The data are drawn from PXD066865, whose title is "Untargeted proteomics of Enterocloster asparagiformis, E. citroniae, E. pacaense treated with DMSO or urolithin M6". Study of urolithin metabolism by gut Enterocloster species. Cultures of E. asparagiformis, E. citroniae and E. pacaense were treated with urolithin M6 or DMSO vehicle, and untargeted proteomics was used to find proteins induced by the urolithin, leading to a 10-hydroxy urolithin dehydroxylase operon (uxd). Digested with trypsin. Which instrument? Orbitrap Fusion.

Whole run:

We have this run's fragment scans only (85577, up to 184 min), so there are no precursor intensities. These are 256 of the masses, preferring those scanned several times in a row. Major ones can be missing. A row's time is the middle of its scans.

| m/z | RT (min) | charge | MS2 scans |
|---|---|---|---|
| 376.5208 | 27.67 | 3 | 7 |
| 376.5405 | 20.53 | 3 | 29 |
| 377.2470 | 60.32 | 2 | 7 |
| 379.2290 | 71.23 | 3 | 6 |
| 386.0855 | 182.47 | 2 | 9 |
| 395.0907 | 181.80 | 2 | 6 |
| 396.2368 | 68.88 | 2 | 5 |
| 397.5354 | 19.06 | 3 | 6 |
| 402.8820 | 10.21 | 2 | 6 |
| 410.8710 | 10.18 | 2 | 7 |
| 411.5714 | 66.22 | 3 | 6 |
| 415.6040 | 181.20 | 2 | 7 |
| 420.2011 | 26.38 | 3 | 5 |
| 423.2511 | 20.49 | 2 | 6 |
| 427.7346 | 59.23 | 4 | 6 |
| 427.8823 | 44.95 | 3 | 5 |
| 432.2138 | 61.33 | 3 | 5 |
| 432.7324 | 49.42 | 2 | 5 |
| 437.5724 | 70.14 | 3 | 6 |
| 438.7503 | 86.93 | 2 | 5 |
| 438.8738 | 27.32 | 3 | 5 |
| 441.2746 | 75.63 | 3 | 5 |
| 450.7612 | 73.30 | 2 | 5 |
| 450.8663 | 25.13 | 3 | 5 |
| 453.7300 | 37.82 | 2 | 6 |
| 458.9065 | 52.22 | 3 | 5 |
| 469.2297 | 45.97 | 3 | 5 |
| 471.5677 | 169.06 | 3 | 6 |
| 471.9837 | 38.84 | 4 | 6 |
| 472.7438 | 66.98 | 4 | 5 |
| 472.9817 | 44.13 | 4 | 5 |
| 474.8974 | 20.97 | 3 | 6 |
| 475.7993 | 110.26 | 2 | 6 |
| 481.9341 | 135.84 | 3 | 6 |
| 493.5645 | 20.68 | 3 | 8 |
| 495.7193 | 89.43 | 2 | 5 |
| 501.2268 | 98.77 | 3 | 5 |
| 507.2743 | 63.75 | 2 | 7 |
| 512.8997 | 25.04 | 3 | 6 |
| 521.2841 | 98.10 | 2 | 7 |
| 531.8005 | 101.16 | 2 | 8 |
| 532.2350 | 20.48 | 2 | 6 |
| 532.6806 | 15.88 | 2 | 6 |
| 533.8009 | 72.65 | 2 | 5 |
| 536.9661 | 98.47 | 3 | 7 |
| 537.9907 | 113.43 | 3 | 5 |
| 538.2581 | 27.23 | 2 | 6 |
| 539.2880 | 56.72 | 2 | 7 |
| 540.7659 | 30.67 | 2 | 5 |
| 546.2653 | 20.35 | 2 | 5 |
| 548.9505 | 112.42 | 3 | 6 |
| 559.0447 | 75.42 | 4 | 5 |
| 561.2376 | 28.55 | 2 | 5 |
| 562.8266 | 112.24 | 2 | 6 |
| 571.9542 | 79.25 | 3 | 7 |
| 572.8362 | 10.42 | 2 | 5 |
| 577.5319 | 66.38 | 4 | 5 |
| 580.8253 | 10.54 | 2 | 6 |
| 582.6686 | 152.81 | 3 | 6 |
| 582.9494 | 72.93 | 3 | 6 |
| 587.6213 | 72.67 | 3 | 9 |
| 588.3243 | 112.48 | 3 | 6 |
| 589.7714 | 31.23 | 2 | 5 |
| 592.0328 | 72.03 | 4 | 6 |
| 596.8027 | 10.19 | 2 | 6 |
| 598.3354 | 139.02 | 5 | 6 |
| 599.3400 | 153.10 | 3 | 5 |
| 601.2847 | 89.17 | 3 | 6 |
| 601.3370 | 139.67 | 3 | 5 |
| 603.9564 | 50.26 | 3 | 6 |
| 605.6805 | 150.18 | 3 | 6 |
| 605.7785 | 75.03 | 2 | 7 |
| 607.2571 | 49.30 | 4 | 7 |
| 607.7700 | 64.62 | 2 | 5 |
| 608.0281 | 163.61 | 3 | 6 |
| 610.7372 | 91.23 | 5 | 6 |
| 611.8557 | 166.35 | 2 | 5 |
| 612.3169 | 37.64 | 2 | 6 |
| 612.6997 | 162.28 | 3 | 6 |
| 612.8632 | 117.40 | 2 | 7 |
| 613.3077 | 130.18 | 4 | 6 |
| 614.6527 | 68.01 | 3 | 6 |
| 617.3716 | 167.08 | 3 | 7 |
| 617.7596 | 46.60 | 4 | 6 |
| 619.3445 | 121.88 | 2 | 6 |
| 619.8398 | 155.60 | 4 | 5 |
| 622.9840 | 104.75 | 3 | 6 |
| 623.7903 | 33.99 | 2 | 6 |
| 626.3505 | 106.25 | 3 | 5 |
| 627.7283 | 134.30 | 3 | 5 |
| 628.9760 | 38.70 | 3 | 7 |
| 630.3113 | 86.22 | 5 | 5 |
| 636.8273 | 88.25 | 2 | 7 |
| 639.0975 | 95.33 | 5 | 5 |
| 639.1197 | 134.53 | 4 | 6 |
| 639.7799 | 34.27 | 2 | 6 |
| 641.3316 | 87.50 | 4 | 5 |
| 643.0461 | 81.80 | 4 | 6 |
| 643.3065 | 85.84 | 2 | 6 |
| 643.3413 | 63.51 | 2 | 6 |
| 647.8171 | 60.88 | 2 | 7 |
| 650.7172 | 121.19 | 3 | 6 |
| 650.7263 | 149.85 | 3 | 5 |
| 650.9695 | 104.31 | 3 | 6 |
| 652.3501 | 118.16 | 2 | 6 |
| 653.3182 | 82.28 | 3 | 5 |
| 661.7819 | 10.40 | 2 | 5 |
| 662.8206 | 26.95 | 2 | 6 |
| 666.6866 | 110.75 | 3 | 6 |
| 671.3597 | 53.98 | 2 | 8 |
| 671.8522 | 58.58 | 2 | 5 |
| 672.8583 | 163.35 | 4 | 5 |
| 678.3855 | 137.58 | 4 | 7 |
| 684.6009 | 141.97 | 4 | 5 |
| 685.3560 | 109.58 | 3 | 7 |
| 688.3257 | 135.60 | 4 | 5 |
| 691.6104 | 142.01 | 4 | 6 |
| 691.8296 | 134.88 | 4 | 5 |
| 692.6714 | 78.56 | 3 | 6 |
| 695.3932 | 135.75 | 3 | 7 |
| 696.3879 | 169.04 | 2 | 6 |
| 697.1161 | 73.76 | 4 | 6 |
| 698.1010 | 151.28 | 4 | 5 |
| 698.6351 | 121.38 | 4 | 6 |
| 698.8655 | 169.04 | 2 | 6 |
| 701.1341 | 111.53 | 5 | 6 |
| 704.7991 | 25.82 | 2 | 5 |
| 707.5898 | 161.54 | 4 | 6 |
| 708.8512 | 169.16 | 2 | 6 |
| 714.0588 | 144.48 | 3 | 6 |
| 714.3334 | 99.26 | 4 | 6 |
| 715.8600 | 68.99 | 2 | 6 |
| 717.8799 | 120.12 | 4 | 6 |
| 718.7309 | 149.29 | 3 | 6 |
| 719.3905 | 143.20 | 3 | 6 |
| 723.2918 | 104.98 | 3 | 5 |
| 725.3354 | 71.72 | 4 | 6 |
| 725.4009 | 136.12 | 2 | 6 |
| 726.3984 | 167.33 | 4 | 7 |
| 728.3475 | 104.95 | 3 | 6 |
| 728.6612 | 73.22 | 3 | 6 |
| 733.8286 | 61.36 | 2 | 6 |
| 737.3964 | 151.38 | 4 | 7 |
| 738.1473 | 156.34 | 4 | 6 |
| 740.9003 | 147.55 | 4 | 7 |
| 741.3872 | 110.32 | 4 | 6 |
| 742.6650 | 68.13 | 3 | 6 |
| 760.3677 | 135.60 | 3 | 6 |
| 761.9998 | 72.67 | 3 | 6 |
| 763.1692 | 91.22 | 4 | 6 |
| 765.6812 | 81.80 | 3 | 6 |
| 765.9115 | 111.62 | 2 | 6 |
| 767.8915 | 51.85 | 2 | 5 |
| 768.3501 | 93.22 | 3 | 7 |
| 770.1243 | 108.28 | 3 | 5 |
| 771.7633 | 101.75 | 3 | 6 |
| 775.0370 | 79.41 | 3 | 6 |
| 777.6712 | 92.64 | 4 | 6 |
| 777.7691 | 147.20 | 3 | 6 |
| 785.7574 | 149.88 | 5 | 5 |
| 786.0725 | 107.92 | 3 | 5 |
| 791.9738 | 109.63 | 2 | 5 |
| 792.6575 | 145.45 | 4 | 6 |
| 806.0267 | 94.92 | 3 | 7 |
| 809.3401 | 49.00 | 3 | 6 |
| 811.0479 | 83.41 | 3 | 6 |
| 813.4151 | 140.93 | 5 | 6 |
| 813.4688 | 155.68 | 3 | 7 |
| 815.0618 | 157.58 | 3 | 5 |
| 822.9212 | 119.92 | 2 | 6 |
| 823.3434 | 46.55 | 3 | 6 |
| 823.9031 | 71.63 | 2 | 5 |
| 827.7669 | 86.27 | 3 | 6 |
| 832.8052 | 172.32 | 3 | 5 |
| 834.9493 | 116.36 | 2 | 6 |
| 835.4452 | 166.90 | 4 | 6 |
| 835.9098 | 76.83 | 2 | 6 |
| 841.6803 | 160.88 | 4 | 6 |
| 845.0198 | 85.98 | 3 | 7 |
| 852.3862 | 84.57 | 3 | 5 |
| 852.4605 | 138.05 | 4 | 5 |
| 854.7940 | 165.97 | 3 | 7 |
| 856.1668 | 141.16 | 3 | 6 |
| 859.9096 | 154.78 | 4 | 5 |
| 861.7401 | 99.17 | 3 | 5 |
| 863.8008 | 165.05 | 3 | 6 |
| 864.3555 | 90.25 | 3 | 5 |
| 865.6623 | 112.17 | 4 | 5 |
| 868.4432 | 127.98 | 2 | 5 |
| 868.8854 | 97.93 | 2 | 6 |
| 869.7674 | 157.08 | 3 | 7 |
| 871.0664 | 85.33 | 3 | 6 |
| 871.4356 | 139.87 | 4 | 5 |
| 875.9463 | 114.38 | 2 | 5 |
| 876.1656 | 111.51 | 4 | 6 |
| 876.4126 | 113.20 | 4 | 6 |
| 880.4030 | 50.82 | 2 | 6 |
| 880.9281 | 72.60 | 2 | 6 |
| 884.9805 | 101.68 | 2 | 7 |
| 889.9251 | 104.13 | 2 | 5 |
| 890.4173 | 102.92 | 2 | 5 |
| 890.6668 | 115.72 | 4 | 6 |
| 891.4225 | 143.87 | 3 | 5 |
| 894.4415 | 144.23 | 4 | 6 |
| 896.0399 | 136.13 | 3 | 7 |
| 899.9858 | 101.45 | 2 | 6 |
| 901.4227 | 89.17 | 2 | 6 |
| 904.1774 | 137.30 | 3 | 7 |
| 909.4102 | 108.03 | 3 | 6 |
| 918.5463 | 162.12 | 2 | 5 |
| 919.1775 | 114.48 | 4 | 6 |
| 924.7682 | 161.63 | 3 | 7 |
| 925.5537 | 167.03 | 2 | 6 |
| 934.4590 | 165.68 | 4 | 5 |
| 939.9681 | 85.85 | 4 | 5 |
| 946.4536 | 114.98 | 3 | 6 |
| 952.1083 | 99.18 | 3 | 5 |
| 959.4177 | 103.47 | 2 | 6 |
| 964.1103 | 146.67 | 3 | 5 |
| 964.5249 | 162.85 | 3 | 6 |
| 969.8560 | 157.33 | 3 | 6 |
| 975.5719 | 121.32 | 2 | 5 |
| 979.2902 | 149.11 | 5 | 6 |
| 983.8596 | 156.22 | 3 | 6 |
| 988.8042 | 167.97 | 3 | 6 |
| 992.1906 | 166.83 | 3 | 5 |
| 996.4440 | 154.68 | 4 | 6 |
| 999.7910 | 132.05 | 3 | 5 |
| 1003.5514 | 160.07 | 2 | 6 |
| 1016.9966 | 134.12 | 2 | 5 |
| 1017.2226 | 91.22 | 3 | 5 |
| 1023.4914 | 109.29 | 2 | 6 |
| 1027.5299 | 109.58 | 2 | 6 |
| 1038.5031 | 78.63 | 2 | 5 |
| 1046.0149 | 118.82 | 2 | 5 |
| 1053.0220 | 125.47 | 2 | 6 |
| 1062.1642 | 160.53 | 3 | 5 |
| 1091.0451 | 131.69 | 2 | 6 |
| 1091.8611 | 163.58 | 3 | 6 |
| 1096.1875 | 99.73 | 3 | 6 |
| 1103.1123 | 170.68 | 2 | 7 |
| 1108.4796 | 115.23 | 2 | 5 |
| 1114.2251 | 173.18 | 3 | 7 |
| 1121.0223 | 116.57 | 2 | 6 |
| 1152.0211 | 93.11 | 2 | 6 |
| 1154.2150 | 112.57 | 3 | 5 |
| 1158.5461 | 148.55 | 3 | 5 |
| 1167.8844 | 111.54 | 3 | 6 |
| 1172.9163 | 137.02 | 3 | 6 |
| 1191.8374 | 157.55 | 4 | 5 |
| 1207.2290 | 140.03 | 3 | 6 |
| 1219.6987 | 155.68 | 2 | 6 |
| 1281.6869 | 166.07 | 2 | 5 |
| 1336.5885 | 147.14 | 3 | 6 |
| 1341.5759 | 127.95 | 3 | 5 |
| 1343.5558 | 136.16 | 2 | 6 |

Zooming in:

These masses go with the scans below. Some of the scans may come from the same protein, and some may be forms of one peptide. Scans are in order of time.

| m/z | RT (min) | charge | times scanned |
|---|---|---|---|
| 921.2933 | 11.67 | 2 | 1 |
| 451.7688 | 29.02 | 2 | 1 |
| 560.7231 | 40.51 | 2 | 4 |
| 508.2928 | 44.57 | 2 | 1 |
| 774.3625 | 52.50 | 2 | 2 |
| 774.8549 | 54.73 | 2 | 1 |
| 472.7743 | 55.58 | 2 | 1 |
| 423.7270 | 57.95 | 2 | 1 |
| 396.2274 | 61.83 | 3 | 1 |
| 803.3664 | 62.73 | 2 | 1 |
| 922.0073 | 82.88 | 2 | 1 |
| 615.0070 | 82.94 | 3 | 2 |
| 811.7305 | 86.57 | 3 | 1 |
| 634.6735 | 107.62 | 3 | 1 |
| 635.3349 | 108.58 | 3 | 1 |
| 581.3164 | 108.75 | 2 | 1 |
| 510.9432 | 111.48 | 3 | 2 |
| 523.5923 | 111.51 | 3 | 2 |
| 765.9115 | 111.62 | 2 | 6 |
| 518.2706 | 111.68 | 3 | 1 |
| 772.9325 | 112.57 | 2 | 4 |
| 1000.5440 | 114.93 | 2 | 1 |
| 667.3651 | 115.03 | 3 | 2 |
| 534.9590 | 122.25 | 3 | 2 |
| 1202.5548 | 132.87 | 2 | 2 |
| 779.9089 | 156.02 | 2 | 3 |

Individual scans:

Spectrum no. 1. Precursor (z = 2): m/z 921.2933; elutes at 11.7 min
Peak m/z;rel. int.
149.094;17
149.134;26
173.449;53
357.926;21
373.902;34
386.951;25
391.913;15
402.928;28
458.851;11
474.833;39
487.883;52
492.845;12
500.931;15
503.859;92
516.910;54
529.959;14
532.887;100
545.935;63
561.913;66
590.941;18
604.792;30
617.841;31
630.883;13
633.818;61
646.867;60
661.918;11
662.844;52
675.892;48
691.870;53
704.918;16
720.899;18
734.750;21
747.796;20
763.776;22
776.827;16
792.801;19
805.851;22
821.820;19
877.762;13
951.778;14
Best candidate: no peptide assigned

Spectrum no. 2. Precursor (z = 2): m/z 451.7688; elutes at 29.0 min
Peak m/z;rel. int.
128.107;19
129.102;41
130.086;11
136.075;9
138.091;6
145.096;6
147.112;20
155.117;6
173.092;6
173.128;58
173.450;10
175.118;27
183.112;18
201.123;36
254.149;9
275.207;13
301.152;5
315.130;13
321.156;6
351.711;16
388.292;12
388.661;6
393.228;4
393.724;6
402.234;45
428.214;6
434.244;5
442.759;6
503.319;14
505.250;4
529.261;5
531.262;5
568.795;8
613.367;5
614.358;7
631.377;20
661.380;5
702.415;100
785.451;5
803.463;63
Best candidate: VTAQDLKK - very high
From: Multifunctional fusion protein (accD, A0AA41FID8, Enterocloster citroniae)
Peak assignments: y(1)-H2O (129.102); y(1)-NH3 (130.086); internal TA-CO (145.096); y(1) (147.112); internal TA (173.092); a(2) (173.128); b(2)-H2O (183.112); b(2) (201.123); b(3)-H2O (254.149); y(2) (275.207); internal TAQ (301.152); internal AQD (315.130); y(6)²⁺ (351.711); y(3) (388.292); y(7)-H2O²⁺ (393.228); y(7)-NH3²⁺ (393.724); y(7)²⁺ (402.234); internal AQDL (428.214); precursor-H2O²⁺ (442.759); y(4) (503.319); y(5)-H2O (613.367); y(5) (631.377); y(6) (702.415); y(7)-H2O (785.451); y(7) (803.463)

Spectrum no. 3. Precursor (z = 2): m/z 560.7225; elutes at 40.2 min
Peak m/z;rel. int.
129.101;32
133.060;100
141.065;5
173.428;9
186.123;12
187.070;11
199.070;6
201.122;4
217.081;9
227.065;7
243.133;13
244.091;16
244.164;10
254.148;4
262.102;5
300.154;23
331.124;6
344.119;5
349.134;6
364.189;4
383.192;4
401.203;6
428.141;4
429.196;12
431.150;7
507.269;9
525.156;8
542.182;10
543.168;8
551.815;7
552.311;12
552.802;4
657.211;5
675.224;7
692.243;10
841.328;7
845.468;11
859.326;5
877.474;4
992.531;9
Best candidate: ADLEGGDNSEN - very high
From: Large ribosomal subunit protein uL16 (rplP, A0A3E2V8F7, Enterocloster citroniae)
Peak assignments: y(1) (133.060); b(2) (187.070); internal SE-H2O (199.070); internal SE (217.081); internal LE (243.133); y(2)-H2O (244.091); y(2) (262.102); b(3) (300.154); y(3)-H2O (331.124); internal GGDN (344.119); y(3) (349.134); a(4) (401.203); b(4) (429.196); y(7)-NH3 (675.224); y(7) (692.243); b(9)-H2O (841.328)

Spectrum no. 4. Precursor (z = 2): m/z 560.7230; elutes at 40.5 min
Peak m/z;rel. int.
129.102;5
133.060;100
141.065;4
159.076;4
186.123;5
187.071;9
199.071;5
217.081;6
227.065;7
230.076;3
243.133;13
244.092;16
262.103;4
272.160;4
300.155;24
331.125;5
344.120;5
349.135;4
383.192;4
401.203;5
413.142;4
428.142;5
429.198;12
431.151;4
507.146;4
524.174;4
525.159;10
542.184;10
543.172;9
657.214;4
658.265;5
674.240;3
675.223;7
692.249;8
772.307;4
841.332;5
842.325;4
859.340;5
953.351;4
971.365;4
Same precursor as scan 3 and at about the same time. Recurring here: that scan's b(2), b(3), b(4), y(1), y(2), y(3) and y(7).
Best candidate: ADLEGGDNSEN - very high
From: Large ribosomal subunit protein uL16 (rplP, A0A3E2V8F7, Enterocloster citroniae)
Peak assignments: y(1) (133.060); a(2) (159.076); b(2) (187.071); internal SE-H2O (199.071); internal SE (217.081); internal DN (230.076); internal LE (243.133); y(2)-H2O (244.092); y(2) (262.103); a(3) (272.160); b(3) (300.155); y(3)-H2O (331.125); internal GGDN (344.120); y(3) (349.135); a(4) (401.203); b(4) (429.198); b(7) (658.265); y(7)-H2O (674.240); y(7)-NH3 (675.223); y(7) (692.249); b(8) (772.307); b(9)-H2O (841.332); b(9) (859.340); b(10)-NH3 (971.365)

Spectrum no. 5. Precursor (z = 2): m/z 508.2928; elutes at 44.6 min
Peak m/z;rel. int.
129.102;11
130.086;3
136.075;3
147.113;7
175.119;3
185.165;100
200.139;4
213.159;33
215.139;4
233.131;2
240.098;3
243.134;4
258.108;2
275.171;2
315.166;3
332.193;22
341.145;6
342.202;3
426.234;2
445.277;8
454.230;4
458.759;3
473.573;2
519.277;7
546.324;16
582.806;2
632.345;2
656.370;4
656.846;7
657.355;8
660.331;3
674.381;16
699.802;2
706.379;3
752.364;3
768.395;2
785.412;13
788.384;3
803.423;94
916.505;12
Best candidate: VIEQTIGQK - very high
From: Multifunctional fusion protein (accD, A0AA41FID8, Enterocloster citroniae)
Peak assignments: y(1)-H2O (129.102); y(1)-NH3 (130.086); y(1) (147.113); a(2) (185.165); b(2) (213.159); internal TI (215.139); internal EQ-H2O (240.098); internal IE (243.134); internal EQ (258.108); y(2) (275.171); y(3)-NH3 (315.166); y(3) (332.193); b(3) (342.202); y(4) (445.277); y(8)²⁺ (458.759); y(5) (546.324); y(6)-H2O (656.370); y(6)-NH3 (657.355); y(6) (674.381); y(7)-H2O (785.412); y(7) (803.423); y(8) (916.505)

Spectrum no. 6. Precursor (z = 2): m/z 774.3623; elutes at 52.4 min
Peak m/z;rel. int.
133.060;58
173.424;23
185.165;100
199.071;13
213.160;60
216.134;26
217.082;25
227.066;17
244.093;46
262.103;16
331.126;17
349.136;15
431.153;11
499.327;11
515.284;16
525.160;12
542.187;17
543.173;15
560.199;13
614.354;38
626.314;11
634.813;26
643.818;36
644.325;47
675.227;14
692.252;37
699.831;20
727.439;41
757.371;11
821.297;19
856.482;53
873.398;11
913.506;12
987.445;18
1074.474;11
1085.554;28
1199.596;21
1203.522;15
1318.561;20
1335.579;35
Against scan 4, this peptide measures about 427.28 Da heavier. The peaks in common include scan 4's y(1), y(2), y(3) and y(7). Shifted by that mass: scan 4's b(2) to 614.354 (b(6) here), b(3) to 727.439 (b(7) here), b(4) to 856.482 (b(8) here), b(7) to 1085.554 (b(11) here), b(8) to 1199.596 (b(12) here).
Best candidate: IVSKADLEGGDNSEN - very high
From: Large ribosomal subunit protein uL16 (rplP, A0A3E2V8F7, Enterocloster citroniae)
Peak assignments: y(1) (133.060); a(2) (185.165); internal SE-H2O (199.071); b(2) (213.160); internal SK (216.134); internal SE (217.082); y(2)-H2O (244.093); y(2) (262.103); y(3)-H2O (331.126); y(3) (349.136); b(5) (499.327); y(5)-H2O (560.199); b(6) (614.354); b(13)-H2O²⁺ (634.813); b(13)²⁺ (643.818); b(13)²⁺ iso1 (644.325); y(7)-NH3 (675.227); y(7) (692.252); b(14)-NH3²⁺ (699.831); b(7) (727.439); y(8) (821.297); b(8) (856.482); b(9) (913.506); b(11) (1085.554); b(12) (1199.596); y(13) (1335.579)

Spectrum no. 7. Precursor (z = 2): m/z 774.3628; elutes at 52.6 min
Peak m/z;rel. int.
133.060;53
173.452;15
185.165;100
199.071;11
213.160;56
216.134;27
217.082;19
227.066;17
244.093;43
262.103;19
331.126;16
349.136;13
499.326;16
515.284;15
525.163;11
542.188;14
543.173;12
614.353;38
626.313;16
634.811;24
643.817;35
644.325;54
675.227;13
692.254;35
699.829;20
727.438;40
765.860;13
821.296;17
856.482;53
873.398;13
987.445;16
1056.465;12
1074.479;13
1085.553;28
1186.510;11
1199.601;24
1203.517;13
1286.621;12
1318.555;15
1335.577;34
Same precursor as scan 6 and at about the same time. The peaks in common include that scan's b(12), b(13)²⁺, y(1), y(2), y(3), y(7), y(8) and y(13).
Best candidate: IVSKADLEGGDNSEN - very high
From: Large ribosomal subunit protein uL16 (rplP, A0A3E2V8F7, Enterocloster citroniae)
Peak assignments: y(1) (133.060); a(2) (185.165); internal SE-H2O (199.071); b(2) (213.160); internal SK (216.134); internal SE (217.082); y(2)-H2O (244.093); y(2) (262.103); y(3)-H2O (331.126); y(3) (349.136); b(5) (499.326); b(6) (614.353); b(13)-H2O²⁺ (634.811); b(13)²⁺ (643.817); b(13)²⁺ iso1 (644.325); y(7)-NH3 (675.227); y(7) (692.254); b(14)-NH3²⁺ (699.829); b(7) (727.438); precursor-NH3²⁺ (765.860); y(8) (821.296); b(8) (856.482); b(11) (1085.553); b(12) (1199.601); b(13) (1286.621); y(13)-NH3 (1318.555); y(13) (1335.577)

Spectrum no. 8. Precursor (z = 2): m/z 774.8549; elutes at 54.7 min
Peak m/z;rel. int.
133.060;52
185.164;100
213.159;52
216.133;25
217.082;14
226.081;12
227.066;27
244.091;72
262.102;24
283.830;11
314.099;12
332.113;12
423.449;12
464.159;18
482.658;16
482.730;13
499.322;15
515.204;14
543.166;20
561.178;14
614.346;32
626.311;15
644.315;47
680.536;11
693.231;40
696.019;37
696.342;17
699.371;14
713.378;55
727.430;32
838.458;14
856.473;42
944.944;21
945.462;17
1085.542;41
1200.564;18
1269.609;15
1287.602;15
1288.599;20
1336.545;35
Compared with scan 7, the neutral mass is about 0.98 Da heavier. Recurring here: scan 7's b(2), b(5), b(6), b(7), b(8), b(11), y(1) and y(2). Moved by the same mass: scan 7's b(12) to 1200.564, b(13) to 1287.602, y(7) to 693.231, y(13) to 1336.545.
Best candidate: IVSKADLEGGDN[Deamidated]SEN - very high
From: Large ribosomal subunit protein uL16 (rplP, A0A3E2V8F7, Enterocloster citroniae)
Peak assignments: y(1) (133.060); a(2) (185.164); b(2) (213.159); internal SK (216.133); internal SE (217.082); y(2)-H2O (244.091); y(2) (262.102); y(4) (464.159); b(5) (499.322); y(5)-H2O (561.178); b(6) (614.346); y(7) (693.231); b(7) (727.430); b(8)-H2O (838.458); b(8) (856.473); b(11) (1085.542); b(12) (1200.564); b(13) (1287.602); b(13) iso1 (1288.599); y(13) (1336.545)

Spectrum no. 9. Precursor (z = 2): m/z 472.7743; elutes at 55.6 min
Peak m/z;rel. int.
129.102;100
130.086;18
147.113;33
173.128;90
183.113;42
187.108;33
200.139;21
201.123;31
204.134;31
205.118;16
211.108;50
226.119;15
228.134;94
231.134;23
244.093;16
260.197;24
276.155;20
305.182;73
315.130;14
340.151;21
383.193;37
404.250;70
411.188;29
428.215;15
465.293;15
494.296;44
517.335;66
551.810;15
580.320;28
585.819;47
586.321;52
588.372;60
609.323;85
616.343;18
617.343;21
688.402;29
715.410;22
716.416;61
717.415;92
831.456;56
Best candidate: LNEAIVTGK - very high
From: Multifunctional fusion protein (accD, A0AA41FID8, Enterocloster citroniae)
Peak assignments: y(1)-H2O (129.102); y(1)-NH3 (130.086); y(1) (147.113); internal VT-CO (173.128); internal VT-H2O (183.113); y(2)-NH3 (187.108); a(2) (200.139); internal VT (201.123); y(2) (204.134); b(2)-NH3 (211.108); b(2) (228.134); internal NE (244.093); y(3) (305.182); internal NEA (315.130); b(3)-NH3 (340.151); y(4) (404.250); b(4)-NH3 (411.188); b(4) (428.215); y(5) (517.335); y(6) (588.372); y(7) (717.415); y(8) (831.456)

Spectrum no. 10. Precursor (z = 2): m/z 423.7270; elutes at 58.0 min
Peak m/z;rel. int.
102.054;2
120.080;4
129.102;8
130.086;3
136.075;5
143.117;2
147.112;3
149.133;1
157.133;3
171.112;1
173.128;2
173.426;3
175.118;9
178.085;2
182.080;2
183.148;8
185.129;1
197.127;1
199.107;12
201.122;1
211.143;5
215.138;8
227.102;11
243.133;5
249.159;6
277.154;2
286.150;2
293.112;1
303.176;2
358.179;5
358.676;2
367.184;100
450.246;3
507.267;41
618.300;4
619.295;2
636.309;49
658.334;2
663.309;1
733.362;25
Best candidate: LPEGFQR - very high
From: Multifunctional fusion protein (accD, A0AA41FID8, Enterocloster citroniae)
Peak assignments: imm(E) (102.054); imm(F) (120.080); y(1) (175.118); a(2) (183.148); internal PE-CO (199.107); b(2) (211.143); internal PE (227.102); y(2)-NH3 (286.150); y(2) (303.176); y(6)-H2O²⁺ (358.179); y(6)²⁺ (367.184); y(3) (450.246); y(4) (507.267); y(5)-H2O (618.300); y(5) (636.309); y(6) (733.362)

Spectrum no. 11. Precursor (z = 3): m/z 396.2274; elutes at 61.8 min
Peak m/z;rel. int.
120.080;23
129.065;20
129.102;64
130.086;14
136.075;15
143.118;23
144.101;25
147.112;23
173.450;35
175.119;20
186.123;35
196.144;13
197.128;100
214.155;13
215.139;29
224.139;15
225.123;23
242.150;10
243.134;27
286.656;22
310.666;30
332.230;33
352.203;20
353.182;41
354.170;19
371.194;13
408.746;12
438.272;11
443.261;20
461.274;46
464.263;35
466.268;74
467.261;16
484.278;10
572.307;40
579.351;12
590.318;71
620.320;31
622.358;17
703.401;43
Best candidate: QIELLEEGKK - very high
From: Aspartyl/glutamyl-tRNA(Asn/Gln) amidotransferase subunit B (gatB, A0ABV1D463, Enterocloster hominis)
Peak assignments: y(1)-H2O (129.102); y(1)-NH3 (130.086); y(1) (147.112); internal GK (186.123); a(2) (214.155); internal IE-CO (215.139); b(2)-H2O (224.139); b(2)-NH3 (225.123); b(2) (242.150); internal IE (243.134); y(5)-H2O²⁺ (286.656); y(3) (332.230); y(6)²⁺ (352.203); b(3)-H2O (353.182); b(3)-NH3 (354.170); b(3) (371.194); y(7)²⁺ (408.746); y(4)-H2O (443.261); y(4) (461.274); y(8)-H2O²⁺ (464.263); b(4)-H2O (466.268); b(4) (484.278); y(5)-H2O (572.307); b(5)-H2O (579.351); y(5) (590.318); y(6) (703.401)

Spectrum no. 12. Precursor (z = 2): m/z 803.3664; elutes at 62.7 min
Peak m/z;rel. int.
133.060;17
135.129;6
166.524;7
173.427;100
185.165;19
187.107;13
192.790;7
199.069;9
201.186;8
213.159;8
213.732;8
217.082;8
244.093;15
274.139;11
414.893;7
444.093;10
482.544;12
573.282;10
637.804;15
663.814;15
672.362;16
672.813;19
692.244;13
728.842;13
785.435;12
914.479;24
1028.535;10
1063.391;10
Relative to scan 7, the neutral mass is about 58.01 Da heavier. Shared peaks include that scan's b(2), y(1) and y(7). Shifted by that mass, divided by the ion's charge: that scan's b(7) to 785.435, b(8) to 914.479, b(13)²⁺ to 672.813.
Best candidate: IVSK[Carboxymethyl]ADLEGGDNSEN - moderate
From: Large ribosomal subunit protein uL16 (rplP, A0A3E2V8F7, Enterocloster citroniae), if the peptide is right
Peak assignments: y(1) (133.060); a(2) (185.165); b(2) (213.159); y(2)-H2O (244.093); b(13)-H2O²⁺ (663.814); b(13)²⁺ (672.813); y(7) (692.244); b(7) (785.435); b(8) (914.479)

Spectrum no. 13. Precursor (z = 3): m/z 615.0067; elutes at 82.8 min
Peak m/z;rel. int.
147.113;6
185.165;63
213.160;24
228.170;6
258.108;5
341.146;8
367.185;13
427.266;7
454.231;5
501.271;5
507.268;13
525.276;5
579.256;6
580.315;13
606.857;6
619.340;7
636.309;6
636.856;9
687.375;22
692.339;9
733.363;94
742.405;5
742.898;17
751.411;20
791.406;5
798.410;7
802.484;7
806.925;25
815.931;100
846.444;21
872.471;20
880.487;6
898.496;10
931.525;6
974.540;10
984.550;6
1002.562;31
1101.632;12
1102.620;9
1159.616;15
Compared with scan 5, the neutral mass is about 827.43 Da heavier. Recurring here: that scan's b(2). Shifted by that mass, divided by the ion's charge: scan 5's y(1) to 974.540 (y(8) here), y(3) to 1159.616 (y(10) here), y(8)²⁺ to 872.471 (y(15)²⁺ here).
Best candidate: VIEQTIGQKLPEGFQR - very high
From: Multifunctional fusion protein (accD, A0AA41FID8, Enterocloster citroniae)
Peak assignments: a(2) (185.165); b(2) (213.160); internal EQ (258.108); y(6)²⁺ (367.185); internal IGQK (427.266); y(4) (507.268); y(10)²⁺ (580.315); y(5) (636.309); y(11)²⁺ (636.856); y(12)²⁺ (687.375); y(6) (733.363); y(13)-H2O²⁺ (742.405); y(13)-NH3²⁺ (742.898); y(13)²⁺ (751.411); y(14)-H2O²⁺ (806.925); y(14)²⁺ (815.931); y(7) (846.444); y(15)²⁺ (872.471); y(8) (974.540); y(10) (1159.616)

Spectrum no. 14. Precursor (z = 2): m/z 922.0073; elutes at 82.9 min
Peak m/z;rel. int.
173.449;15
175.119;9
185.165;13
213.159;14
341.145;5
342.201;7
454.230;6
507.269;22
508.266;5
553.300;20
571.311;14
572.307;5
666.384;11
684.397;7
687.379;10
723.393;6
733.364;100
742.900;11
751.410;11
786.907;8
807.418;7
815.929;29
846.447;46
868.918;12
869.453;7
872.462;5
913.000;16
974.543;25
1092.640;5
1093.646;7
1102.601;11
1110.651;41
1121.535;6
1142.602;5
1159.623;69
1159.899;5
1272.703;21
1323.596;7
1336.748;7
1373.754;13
Same neutral mass as scan 13, in a different charge state and at about the same time. The peaks in common include that scan's y(6), y(7), y(8), y(10), y(12)²⁺, y(13)²⁺, y(14)²⁺ and y(15)²⁺.
Best candidate: VIEQTIGQKLPEGFQR - very high
From: Multifunctional fusion protein (accD, A0AA41FID8, Enterocloster citroniae)
Peak assignments: y(1) (175.119); a(2) (185.165); b(2) (213.159); b(3) (342.201); y(4) (507.269); b(5)-H2O (553.300); b(5) (571.311); b(6)-H2O (666.384); b(6) (684.397); y(12)²⁺ (687.379); y(6) (733.364); y(13)-NH3²⁺ (742.900); y(13)²⁺ (751.410); y(14)-NH3²⁺ (807.418); y(14)²⁺ (815.929); y(7) (846.447); y(15)²⁺ (872.462); precursor-H2O²⁺ (913.000); y(8) (974.543); b(10)-H2O (1092.640); y(9) (1102.601); b(10) (1110.651); y(10)-NH3 (1142.602); y(10) (1159.623); y(11) (1272.703); b(12) (1336.748); y(12) (1373.754)

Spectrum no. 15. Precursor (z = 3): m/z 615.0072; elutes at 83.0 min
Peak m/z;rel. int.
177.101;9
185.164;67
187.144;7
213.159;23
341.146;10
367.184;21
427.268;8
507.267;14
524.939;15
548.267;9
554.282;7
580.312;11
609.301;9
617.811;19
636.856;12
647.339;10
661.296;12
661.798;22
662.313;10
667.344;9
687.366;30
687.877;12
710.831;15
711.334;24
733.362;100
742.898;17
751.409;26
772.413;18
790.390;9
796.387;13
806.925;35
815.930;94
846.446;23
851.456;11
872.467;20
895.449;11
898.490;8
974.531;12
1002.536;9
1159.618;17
Same neutral mass as scan 14, at another charge and at about the same time. Shared peaks include that scan's y(4), y(6), y(7), y(8), y(10), y(13)²⁺, y(14)²⁺ and y(15)²⁺.
Best candidate: VIEQTIGQKLPEGFQR - very high
From: Multifunctional fusion protein (accD, A0AA41FID8, Enterocloster citroniae)
Peak assignments: a(2) (185.164); b(2) (213.159); y(6)²⁺ (367.184); internal IGQK (427.268); y(4) (507.267); b(5)-NH3 (554.282); y(10)²⁺ (580.312); y(11)²⁺ (636.856); y(6) (733.362); y(13)-NH3²⁺ (742.898); y(13)²⁺ (751.409); y(14)-H2O²⁺ (806.925); y(14)²⁺ (815.930); y(7) (846.446); b(8)-H2O (851.456); y(15)²⁺ (872.467); y(8) (974.531); y(10) (1159.618)

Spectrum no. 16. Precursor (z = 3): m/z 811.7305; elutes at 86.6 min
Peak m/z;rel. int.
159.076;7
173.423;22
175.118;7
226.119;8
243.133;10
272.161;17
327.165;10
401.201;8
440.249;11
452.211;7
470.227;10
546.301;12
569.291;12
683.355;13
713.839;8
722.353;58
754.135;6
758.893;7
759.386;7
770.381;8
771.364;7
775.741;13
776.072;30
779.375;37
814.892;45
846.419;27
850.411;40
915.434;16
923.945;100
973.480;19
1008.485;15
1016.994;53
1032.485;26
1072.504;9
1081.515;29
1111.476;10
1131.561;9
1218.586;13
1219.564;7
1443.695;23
Best candidate: SAIESVFAANPQSVADYHGGKER - very high
From: Aspartyl/glutamyl-tRNA(Asn/Gln) amidotransferase subunit B (gatB, A0ABV1D463, Enterocloster hominis)
Peak assignments: b(2) (159.076); y(1) (175.118); internal PQ (226.119); internal IE (243.133); b(3) (272.161); b(4) (401.201); b(5)-H2O (470.227); y(5) (546.301); b(6)-H2O (569.291); y(6) (683.355); y(13)-NH3²⁺ (713.839); y(13)²⁺ (722.353); y(14)²⁺ (779.375); y(15)²⁺ (814.892); y(7) (846.419); y(16)²⁺ (850.411); y(17)-NH3²⁺ (915.434); y(17)²⁺ (923.945); y(18)²⁺ (973.480); y(19)-NH3²⁺ (1008.485); y(19)²⁺ (1016.994); y(9) (1032.485); y(20)-H2O²⁺ (1072.504); y(20)²⁺ (1081.515); y(10) (1131.561); y(11) (1218.586); y(13) (1443.695)

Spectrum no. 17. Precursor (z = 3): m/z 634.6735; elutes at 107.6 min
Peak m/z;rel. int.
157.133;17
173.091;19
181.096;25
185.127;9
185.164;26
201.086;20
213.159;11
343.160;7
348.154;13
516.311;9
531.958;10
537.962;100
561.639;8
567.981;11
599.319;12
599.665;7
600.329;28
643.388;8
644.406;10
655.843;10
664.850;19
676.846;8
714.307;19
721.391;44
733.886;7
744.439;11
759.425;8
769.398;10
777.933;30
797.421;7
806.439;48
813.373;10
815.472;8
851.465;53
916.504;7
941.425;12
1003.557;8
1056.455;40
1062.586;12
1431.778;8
Best candidate: AEFLLEHGFVDKIVER - very high
From: a variant or close relative of Multifunctional fusion protein (accD, A0AA41FID8, Enterocloster citroniae)
Peak assignments: a(2) (173.091); b(2) (201.086); b(3) (348.154); y(4) (516.311); y(14)³⁺ (567.981); y(10)²⁺ (600.329); y(5) (644.406); y(11)-H2O²⁺ (655.843); y(11)²⁺ (664.850); y(12)²⁺ (721.391); y(6) (759.425); y(13)²⁺ (777.933); y(14)²⁺ (851.465); y(9) (1062.586)

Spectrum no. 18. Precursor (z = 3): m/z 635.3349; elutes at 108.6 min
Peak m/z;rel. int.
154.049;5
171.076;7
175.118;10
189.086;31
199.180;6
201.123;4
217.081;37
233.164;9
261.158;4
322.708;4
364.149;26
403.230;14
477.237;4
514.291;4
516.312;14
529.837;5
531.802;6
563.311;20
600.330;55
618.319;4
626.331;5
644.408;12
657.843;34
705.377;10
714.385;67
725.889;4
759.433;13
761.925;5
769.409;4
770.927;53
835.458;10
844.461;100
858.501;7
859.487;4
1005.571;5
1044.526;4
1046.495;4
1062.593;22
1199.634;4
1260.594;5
Best candidate: SEFLLDHGFVDKIVER - very high
From: Multifunctional fusion protein (accD, A0AA41FID8, Enterocloster citroniae)
Peak assignments: y(1) (175.118); a(2) (189.086); b(2) (217.081); internal FL-CO (233.164); internal FL (261.158); y(5)²⁺ (322.708); b(3) (364.149); y(3) (403.230); b(4) (477.237); y(13)³⁺ (514.291); y(4) (516.312); y(9)²⁺ (531.802); y(14)³⁺ (563.311); y(10)²⁺ (600.330); y(5) (644.408); y(11)²⁺ (657.843); y(12)-H2O²⁺ (705.377); y(12)²⁺ (714.385); y(6) (759.433); y(13)-H2O²⁺ (761.925); y(13)²⁺ (770.927); y(14)-H2O²⁺ (835.458); y(14)²⁺ (844.461); y(7) (858.501); y(8) (1005.571); b(9) (1046.495); y(9) (1062.593); b(11) (1260.594)

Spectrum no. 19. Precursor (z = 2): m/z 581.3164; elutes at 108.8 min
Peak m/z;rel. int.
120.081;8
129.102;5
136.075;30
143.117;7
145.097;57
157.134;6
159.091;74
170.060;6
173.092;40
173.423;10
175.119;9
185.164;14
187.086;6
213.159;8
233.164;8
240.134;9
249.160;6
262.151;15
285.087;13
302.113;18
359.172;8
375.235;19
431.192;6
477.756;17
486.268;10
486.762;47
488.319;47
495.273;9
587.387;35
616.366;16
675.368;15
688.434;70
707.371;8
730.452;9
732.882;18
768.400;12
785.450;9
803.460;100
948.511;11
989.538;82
Best candidate: TAWDTVLLSR - very high
From: Multifunctional fusion protein (accD, A0AA41FID8, Enterocloster citroniae)
Peak assignments: a(2) (145.097); imm(W) (159.091); b(2) (173.092); y(1) (175.119); internal VL-CO (185.164); internal VL (213.159); y(2) (262.151); internal WD (302.113); b(3) (359.172); y(3) (375.235); y(8)-H2O²⁺ (486.268); y(8)-NH3²⁺ (486.762); y(4) (488.319); y(8)²⁺ (495.273); y(5) (587.387); y(6) (688.434); y(7)-H2O (785.450); y(7) (803.460); y(8) (989.538)

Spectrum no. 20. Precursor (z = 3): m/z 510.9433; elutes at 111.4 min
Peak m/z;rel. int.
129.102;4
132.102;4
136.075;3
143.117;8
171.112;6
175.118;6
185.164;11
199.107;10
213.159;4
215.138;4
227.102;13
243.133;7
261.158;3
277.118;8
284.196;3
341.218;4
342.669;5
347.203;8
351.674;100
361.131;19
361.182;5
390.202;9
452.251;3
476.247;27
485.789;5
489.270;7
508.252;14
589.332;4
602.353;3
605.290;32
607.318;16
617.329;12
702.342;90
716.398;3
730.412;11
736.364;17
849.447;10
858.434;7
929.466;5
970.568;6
Best candidate: VLFEIAGVPEETAR - very high
From: Large ribosomal subunit protein uL16 (rplP, A0A3E2V8F7, Enterocloster citroniae)
Peak assignments: y(1) (175.118); a(2) (185.164); internal PE-CO (199.107); b(2) (213.159); internal EI-CO (215.138); internal PE (227.102); internal EI (243.133); internal LF (261.158); internal FE (277.118); internal IAGV (341.218); y(6)-H2O²⁺ (342.669); y(3) (347.203); y(6)²⁺ (351.674); internal LFE (390.202); y(4) (476.247); b(4) (489.270); b(5) (602.353); y(5) (605.290); y(6) (702.342); b(7) (730.412); y(8) (858.434); y(9) (929.466)

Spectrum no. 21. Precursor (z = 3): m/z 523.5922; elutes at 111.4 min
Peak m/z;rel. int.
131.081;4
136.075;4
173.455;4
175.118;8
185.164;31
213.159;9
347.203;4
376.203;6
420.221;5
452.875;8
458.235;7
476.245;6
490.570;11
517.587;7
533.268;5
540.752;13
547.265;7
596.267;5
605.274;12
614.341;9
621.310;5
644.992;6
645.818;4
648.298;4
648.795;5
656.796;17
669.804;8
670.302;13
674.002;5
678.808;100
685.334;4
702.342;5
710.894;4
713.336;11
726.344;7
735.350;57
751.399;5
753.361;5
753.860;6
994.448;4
Relative to scan 20, the neutral mass is about 37.95 Da heavier. Shared peaks include that scan's b(2), y(1), y(3) and y(4).
Best candidate: VLFEIAGVPEETAR plus a calcium ion in place of two protons (+37.947 Da), site not determined - high
From: Large ribosomal subunit protein uL16 (rplP, A0A3E2V8F7, Enterocloster citroniae)
Peak assignments: y(1) (175.118); a(2) (185.164); b(2) (213.159); y(3) (347.203); y(12)³⁺ (452.875); y(4)-H2O (458.235); y(4) (476.245); y(13)³⁺ (490.570); precursor-H2O³⁺ (517.587); y(10)²⁺ (540.752); y(11)-H2O²⁺ (596.267); y(11)²⁺ (605.274); y(12)-H2O²⁺ (669.804); y(12)-H2O²⁺ iso1 (670.302); y(12)²⁺ (678.808); y(13)-H2O²⁺ (726.344); y(13)²⁺ (735.350)

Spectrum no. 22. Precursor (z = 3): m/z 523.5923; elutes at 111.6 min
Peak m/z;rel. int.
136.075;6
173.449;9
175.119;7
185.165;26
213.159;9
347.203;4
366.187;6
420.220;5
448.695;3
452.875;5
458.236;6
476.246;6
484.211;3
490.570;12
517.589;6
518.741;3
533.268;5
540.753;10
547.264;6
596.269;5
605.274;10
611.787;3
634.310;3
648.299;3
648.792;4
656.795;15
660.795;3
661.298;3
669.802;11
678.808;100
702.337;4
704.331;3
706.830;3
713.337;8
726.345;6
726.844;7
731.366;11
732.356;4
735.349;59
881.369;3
Same precursor as scan 21 and at about the same time. The peaks in common include scan 21's y(3), y(4), y(10)²⁺, y(11)²⁺, y(12)²⁺, y(12)³⁺, y(13)²⁺ and y(13)³⁺.
Best candidate: VLFEIAGVPEETAR + a calcium ion in place of two protons (+37.947 Da) (site open) - high
From: Large ribosomal subunit protein uL16 (rplP, A0A3E2V8F7, Enterocloster citroniae)
Peak assignments: y(1) (175.119); a(2) (185.165); b(2) (213.159); y(3) (347.203); y(8)²⁺ (448.695); y(12)³⁺ (452.875); y(4)-H2O (458.236); y(4) (476.246); y(9)²⁺ (484.211); y(13)³⁺ (490.570); precursor-H2O³⁺ (517.589); y(10)²⁺ (540.753); y(11)-H2O²⁺ (596.269); y(11)²⁺ (605.274); y(12)-H2O²⁺ (669.802); y(12)²⁺ (678.808); y(13)-H2O²⁺ (726.345); y(13)-H2O²⁺ iso1 (726.844); y(13)²⁺ (735.349)

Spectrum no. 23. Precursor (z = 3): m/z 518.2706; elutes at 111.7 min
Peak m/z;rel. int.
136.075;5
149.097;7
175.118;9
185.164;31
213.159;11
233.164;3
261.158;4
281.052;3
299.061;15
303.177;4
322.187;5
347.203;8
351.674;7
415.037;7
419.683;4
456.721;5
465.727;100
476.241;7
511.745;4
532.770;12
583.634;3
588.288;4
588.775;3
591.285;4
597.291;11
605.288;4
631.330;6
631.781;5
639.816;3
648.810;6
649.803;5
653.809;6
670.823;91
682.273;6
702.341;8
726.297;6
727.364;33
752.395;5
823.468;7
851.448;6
Compared with scan 20, the neutral mass is about 21.98 Da heavier. The peaks in common include that scan's b(2), y(1), y(3), y(4), y(5), y(6) and y(6)²⁺. Moved by the same mass: that scan's b(7) to 752.395.
Best candidate: VLFEIAGVPEETAR with a sodium ion in place of a proton (+21.982 Da); the site is not settled - high
From: Large ribosomal subunit protein uL16 (rplP, A0A3E2V8F7, Enterocloster citroniae)
Peak assignments: y(1) (175.118); a(2) (185.164); b(2) (213.159); internal LF-CO (233.164); internal LF (261.158); y(3) (347.203); y(6)²⁺ (351.674); y(9)-NH3²⁺ (456.721); y(4) (476.241); y(11)-H2O²⁺ (588.288); y(11)-NH3²⁺ (588.775); y(11)²⁺ (597.291); y(5) (605.288); y(12)²⁺ (670.823); y(6) (702.341); y(13)²⁺ (727.364); b(7) (752.395)

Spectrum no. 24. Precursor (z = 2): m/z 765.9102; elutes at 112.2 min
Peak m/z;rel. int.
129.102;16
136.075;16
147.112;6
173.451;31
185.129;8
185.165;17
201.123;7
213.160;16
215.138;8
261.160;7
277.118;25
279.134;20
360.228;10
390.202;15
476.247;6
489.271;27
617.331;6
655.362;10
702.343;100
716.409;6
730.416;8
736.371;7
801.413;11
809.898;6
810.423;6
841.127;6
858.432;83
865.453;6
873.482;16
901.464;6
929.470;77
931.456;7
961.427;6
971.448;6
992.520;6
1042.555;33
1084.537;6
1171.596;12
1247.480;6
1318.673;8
Same neutral mass as scan 20, at another charge. Recurring here: that scan's b(2), b(4), b(7), y(4), y(6), y(8) and y(9).
Best candidate: VLFEIAGVPEETAR - very high
From: Large ribosomal subunit protein uL16 (rplP, A0A3E2V8F7, Enterocloster citroniae)
Peak assignments: internal IA (185.129); a(2) (185.165); b(2) (213.160); internal LF (261.160); internal FE (277.118); b(3) (360.228); internal LFE (390.202); y(4) (476.247); b(4) (489.271); y(6) (702.343); b(7) (730.416); y(7) (801.413); y(8) (858.432); y(9) (929.470); y(10) (1042.555); y(11) (1171.596); y(12) (1318.673)

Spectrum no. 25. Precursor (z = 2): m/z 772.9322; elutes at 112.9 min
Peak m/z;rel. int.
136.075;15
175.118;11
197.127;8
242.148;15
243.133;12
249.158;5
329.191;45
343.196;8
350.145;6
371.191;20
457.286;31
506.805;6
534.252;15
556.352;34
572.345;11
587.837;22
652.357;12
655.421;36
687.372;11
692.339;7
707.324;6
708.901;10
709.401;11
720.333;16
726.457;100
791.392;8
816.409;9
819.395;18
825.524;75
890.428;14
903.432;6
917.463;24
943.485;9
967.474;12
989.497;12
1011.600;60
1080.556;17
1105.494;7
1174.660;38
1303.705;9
Best candidate: GALEYWVAVVKPGR - very high
From: Large ribosomal subunit protein uL16 (rplP, A0A3E2V8F7, Enterocloster citroniae)
Peak assignments: imm(Y) (136.075); y(1) (175.118); b(3) (242.148); internal LE (243.133); y(3) (329.191); a(4) (343.196); internal YW (350.145); b(4) (371.191); y(4) (457.286); b(5) (534.252); y(5) (556.352); y(10)²⁺ (587.837); y(11)²⁺ (652.357); y(6) (655.421); a(6) (692.339); y(12)²⁺ (708.901); y(12)²⁺ iso1 (709.401); b(6) (720.333); y(7) (726.457); b(7) (819.395); y(8) (825.524); b(8) (890.428); b(9) (989.497); y(9) (1011.600); y(10) (1174.660); y(11) (1303.705)

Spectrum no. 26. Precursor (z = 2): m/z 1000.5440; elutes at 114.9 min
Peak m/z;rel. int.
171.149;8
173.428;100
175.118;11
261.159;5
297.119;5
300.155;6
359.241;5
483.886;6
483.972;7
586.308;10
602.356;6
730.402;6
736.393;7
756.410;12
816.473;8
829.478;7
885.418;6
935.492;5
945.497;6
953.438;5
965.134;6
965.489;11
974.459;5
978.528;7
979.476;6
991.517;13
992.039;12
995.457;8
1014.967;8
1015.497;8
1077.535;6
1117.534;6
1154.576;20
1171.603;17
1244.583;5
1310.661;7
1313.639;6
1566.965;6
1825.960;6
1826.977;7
Compared with scan 20, the neutral mass is about 469.27 Da heavier. Shared peaks include scan 20's b(5), b(7) and y(1). Moved by the same mass, divided by the ion's charge: that scan's y(3) to 816.473 (y(7) here), y(4) to 945.497 (y(8) here), y(6) to 1171.603 (y(10) here), y(6)²⁺ to 586.308 (y(10)²⁺ here).
Best candidate: VLFEIAGVPEETAREALR - high
From: Large ribosomal subunit protein uL16 (rplP, A0A3E2V8F7, Enterocloster citroniae)
Peak assignments: y(1) (175.118); y(3) (359.241); y(10)²⁺ (586.308); b(5) (602.356); b(7) (730.402); y(14)²⁺ (756.410); y(7) (816.473); b(8) (829.478); y(8) (945.497); precursor-NH3²⁺ (992.039); y(10)-NH3 (1154.576); y(10) (1171.603); y(12)-NH3 (1310.661); b(17) (1825.960); b(17) iso1 (1826.977)

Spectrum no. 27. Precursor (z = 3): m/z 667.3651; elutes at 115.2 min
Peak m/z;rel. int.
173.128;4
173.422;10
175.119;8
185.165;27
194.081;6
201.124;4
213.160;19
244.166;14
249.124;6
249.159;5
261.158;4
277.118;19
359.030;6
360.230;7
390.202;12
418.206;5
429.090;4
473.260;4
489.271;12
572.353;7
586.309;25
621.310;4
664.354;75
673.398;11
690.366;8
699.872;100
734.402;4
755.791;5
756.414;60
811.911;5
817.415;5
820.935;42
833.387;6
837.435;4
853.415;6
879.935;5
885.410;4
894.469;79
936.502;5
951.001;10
Same neutral mass as scan 26, in a different charge state and at about the same time. The peaks in common include that scan's y(1), y(10)²⁺ and y(14)²⁺.
Best candidate: VLFEIAGVPEETAREALR - very high
From: Large ribosomal subunit protein uL16 (rplP, A0A3E2V8F7, Enterocloster citroniae)
Peak assignments: y(1) (175.119); a(2) (185.165); b(2) (213.160); internal FE-CO (249.124); internal LF (261.158); internal FE (277.118); b(3) (360.230); internal LFE (390.202); y(8)²⁺ (473.260); b(4) (489.271); y(10)²⁺ (586.309); y(12)²⁺ (664.354); b(6) (673.398); y(13)²⁺ (699.872); y(14)²⁺ (756.414); y(15)²⁺ (820.935); y(16)²⁺ (894.469)

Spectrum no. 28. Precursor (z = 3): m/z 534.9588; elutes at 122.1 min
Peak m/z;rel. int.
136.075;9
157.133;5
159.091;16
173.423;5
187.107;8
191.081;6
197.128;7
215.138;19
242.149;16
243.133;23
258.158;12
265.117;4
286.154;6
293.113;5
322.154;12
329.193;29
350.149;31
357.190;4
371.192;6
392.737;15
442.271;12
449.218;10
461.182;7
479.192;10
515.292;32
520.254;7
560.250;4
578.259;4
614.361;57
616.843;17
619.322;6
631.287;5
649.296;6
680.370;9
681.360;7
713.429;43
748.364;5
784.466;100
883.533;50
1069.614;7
Against scan 25, the neutral mass is about 58.00 Da heavier. The peaks in common include that scan's b(3), b(4) and y(3). Moved by the same mass: scan 25's y(4) to 515.292, y(5) to 614.361, y(6) to 713.429, y(7) to 784.466, y(8) to 883.533.
Best candidate: GALEYWVAVVK[Carboxymethyl]PGR - moderate
From: Large ribosomal subunit protein uL16 (rplP, A0A3E2V8F7, Enterocloster citroniae), if the peptide is right
Peak assignments: imm(Y) (136.075); imm(W) (159.091); internal LE-CO (215.138); b(3) (242.149); internal LE (243.133); internal WV-CO (258.158); internal EY-CO (265.117); internal WV (286.154); internal EY (293.113); internal YW-CO (322.154); y(3) (329.193); internal YW (350.149); internal WVA (357.190); b(4) (371.192); y(7)²⁺ (392.737); y(8)²⁺ (442.271); internal YWV (449.218); internal EYW-H2O (461.182); internal EYW (479.192); y(4) (515.292); internal YWVA (520.254); internal EYWV (578.259); y(5) (614.361); y(10)²⁺ (616.843); y(11)²⁺ (681.360); y(6) (713.429); y(7) (784.466); y(8) (883.533); y(9) (1069.614)

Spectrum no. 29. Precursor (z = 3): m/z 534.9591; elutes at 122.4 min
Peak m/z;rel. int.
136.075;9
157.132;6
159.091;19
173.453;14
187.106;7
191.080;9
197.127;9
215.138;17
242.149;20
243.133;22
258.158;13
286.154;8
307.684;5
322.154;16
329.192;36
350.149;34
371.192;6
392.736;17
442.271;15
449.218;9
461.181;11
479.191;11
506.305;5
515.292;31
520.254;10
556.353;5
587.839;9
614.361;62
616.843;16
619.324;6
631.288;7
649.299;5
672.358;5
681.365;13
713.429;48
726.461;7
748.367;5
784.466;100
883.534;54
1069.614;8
Compared with scan 25, the neutral mass is about 58.01 Da heavier. Recurring here: that scan's b(3), b(4) and y(3). Moved by the same mass: scan 25's y(4) to 515.292, y(5) to 614.361, y(6) to 713.429, y(7) to 784.466, y(8) to 883.534.
Best candidate: GALEYWVAVVK[Carboxymethyl]PGR - moderate
From: Large ribosomal subunit protein uL16 (rplP, A0A3E2V8F7, Enterocloster citroniae), if the peptide is right
Peak assignments: imm(Y) (136.075); imm(W) (159.091); internal LE-CO (215.138); b(3) (242.149); internal LE (243.133); internal WV-CO (258.158); internal WV (286.154); y(5)²⁺ (307.684); internal YW-CO (322.154); y(3) (329.192); internal YW (350.149); b(4) (371.192); y(7)²⁺ (392.736); y(8)²⁺ (442.271); internal YWV (449.218); internal EYW-H2O (461.181); internal EYW (479.191); y(4) (515.292); internal YWVA (520.254); y(5) (614.361); y(10)²⁺ (616.843); y(11)-H2O²⁺ (672.358); y(11)²⁺ (681.365); y(6) (713.429); y(7) (784.466); y(8) (883.534); y(9) (1069.614)

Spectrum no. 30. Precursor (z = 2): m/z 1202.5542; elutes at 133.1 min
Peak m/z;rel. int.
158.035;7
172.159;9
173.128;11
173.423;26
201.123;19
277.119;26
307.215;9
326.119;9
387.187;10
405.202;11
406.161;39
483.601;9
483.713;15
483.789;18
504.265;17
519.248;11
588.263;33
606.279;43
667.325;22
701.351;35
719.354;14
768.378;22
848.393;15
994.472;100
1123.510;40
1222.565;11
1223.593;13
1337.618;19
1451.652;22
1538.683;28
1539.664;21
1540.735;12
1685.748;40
Best candidate: TVFEEIFSNDVEPETYVEEK - very high
From: Aspartyl/glutamyl-tRNA(Asn/Gln) amidotransferase subunit B (gatB, A0ABV1D463, Enterocloster hominis)
Peak assignments: a(2) (173.128); b(2) (201.123); internal FE (277.119); y(3)-H2O (387.187); y(3) (405.202); internal FEE (406.161); y(4) (504.265); internal FEEI (519.248); b(5)-H2O (588.263); b(5) (606.279); y(5) (667.325); b(6)-H2O (701.351); b(6) (719.354); y(6) (768.378); y(8) (994.472); y(9) (1123.510); y(10) (1222.565); y(11) (1337.618); y(12) (1451.652); y(13) (1538.683); y(14) (1685.748)

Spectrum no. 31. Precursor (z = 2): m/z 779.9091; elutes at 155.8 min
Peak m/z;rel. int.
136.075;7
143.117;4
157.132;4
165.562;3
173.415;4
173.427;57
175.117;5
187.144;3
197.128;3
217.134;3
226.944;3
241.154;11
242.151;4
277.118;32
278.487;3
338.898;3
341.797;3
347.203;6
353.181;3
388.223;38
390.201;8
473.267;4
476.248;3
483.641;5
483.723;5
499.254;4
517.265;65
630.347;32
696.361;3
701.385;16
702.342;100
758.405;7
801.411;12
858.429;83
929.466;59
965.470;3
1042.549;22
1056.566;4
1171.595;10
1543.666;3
Relative to scan 20, this peptide measures about 28.00 Da heavier. The peaks in common include that scan's y(1), y(3), y(4), y(6), y(8) and y(9). Shifted by that mass: that scan's b(2) to 241.154, b(4) to 517.265, b(5) to 630.347, b(7) to 758.405.
Best candidate: [Formyl]-VLFEIAGVPEETAR - high
From: Large ribosomal subunit protein uL16 (rplP, A0A3E2V8F7, Enterocloster citroniae)
Peak assignments: y(1) (175.117); internal VP (197.128); b(2) (241.154); internal IAG (242.151); internal FE (277.118); y(3) (347.203); b(3) (388.223); internal LFE (390.201); y(4) (476.248); b(4)-H2O (499.254); b(4) (517.265); b(5) (630.347); b(6) (701.385); y(6) (702.342); b(7) (758.405); y(7) (801.411); y(8) (858.429); y(9) (929.466); y(10) (1042.549); y(11) (1171.595)

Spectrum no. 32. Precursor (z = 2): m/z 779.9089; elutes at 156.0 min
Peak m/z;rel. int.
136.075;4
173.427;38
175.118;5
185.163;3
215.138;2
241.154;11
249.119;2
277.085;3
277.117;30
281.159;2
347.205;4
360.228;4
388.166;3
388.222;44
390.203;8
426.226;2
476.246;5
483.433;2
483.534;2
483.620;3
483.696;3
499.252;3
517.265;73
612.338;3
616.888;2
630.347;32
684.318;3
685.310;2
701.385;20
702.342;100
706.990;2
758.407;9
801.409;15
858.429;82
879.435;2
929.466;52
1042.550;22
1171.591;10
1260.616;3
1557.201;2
The same precursor as scan 31 and at about the same time. Shared peaks include that scan's y(3), y(4), y(6), y(7), y(8), y(9), y(10) and y(11).
Best candidate: [Formyl]-VLFEIAGVPEETAR - high
From: Large ribosomal subunit protein uL16 (rplP, A0A3E2V8F7, Enterocloster citroniae)
Peak assignments: y(1) (175.118); b(2) (241.154); internal FE (277.117); y(3) (347.205); a(3) (360.228); b(3) (388.222); internal LFE (390.203); y(4) (476.246); b(4)-H2O (499.252); b(4) (517.265); b(5)-H2O (612.338); b(5) (630.347); y(6)-NH3 (685.310); b(6) (701.385); y(6) (702.342); b(7) (758.407); y(7) (801.409); y(8) (858.429); y(9) (929.466); y(10) (1042.550); y(11) (1171.591)

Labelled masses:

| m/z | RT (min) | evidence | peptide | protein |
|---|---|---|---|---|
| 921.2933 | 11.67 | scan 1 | unassigned | - |
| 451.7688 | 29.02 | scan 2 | VTAQDLKK | accD |
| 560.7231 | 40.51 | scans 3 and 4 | ADLEGGDNSEN | rplP |
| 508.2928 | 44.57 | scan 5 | VIEQTIGQK | accD |
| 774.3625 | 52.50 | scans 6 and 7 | IVSKADLEGGDNSEN | rplP |
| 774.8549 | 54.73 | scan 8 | IVSKADLEGGDN[Deamidated]SEN | rplP |
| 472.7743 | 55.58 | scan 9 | LNEAIVTGK | accD |
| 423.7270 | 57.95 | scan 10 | LPEGFQR | accD |
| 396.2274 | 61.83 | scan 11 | QIELLEEGKK | gatB |
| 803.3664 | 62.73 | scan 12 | IVSK[Carboxymethyl]ADLEGGDNSEN (uncertain) | rplP, if the peptide is right |
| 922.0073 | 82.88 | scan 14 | VIEQTIGQKLPEGFQR | accD |
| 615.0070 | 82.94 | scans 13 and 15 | VIEQTIGQKLPEGFQR | accD |
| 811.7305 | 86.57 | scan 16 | SAIESVFAANPQSVADYHGGKER | gatB |
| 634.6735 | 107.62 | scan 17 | AEFLLEHGFVDKIVER | a variant or close relative of accD |
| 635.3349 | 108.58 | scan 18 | SEFLLDHGFVDKIVER | accD |
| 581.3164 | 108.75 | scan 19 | TAWDTVLLSR | accD |
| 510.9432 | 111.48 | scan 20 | VLFEIAGVPEETAR | rplP |
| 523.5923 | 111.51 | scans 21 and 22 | VLFEIAGVPEETAR plus a calcium ion in place of two protons (+37.947 Da), site not determined | rplP |
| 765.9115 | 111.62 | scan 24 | VLFEIAGVPEETAR | rplP |
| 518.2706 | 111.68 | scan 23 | VLFEIAGVPEETAR, carrying a sodium ion in place of a proton (+21.982 Da) at an undetermined site | rplP |
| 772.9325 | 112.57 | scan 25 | GALEYWVAVVKPGR | rplP |
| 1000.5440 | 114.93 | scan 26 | VLFEIAGVPEETAREALR | rplP |
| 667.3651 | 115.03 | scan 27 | VLFEIAGVPEETAREALR | rplP |
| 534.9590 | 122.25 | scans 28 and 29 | GALEYWVAVVK[Carboxymethyl]PGR (uncertain) | rplP, if the peptide is right |
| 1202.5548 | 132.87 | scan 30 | TVFEEIFSNDVEPETYVEEK | gatB |
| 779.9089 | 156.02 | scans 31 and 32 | [Formyl]-VLFEIAGVPEETAR | rplP |

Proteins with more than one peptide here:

- Scans 2, 5, 9, 10, 13, 14, 15, 17, 18 and 19: 8 peptides of Multifunctional fusion protein (accD, A0AA41FID8, Enterocloster citroniae) or of its close relatives.
- Scans 3, 4, 6, 7, 8, 20, 21, 22, 23, 24, 25, 26, 27, 31 and 32: 5 peptides of Large ribosomal subunit protein uL16 (rplP, A0A3E2V8F7, Enterocloster citroniae). These scans cover residues 88-119 and 131-145 of its 145 residues. Scans 12, 28 and 29 may belong here too.
- Scans 11, 16 and 30: 3 peptides of Aspartyl/glutamyl-tRNA(Asn/Gln) amidotransferase subunit B (gatB, A0ABV1D463, Enterocloster hominis). These scans cover residues 236-245, 393-412 and 425-447 of its 479 residues.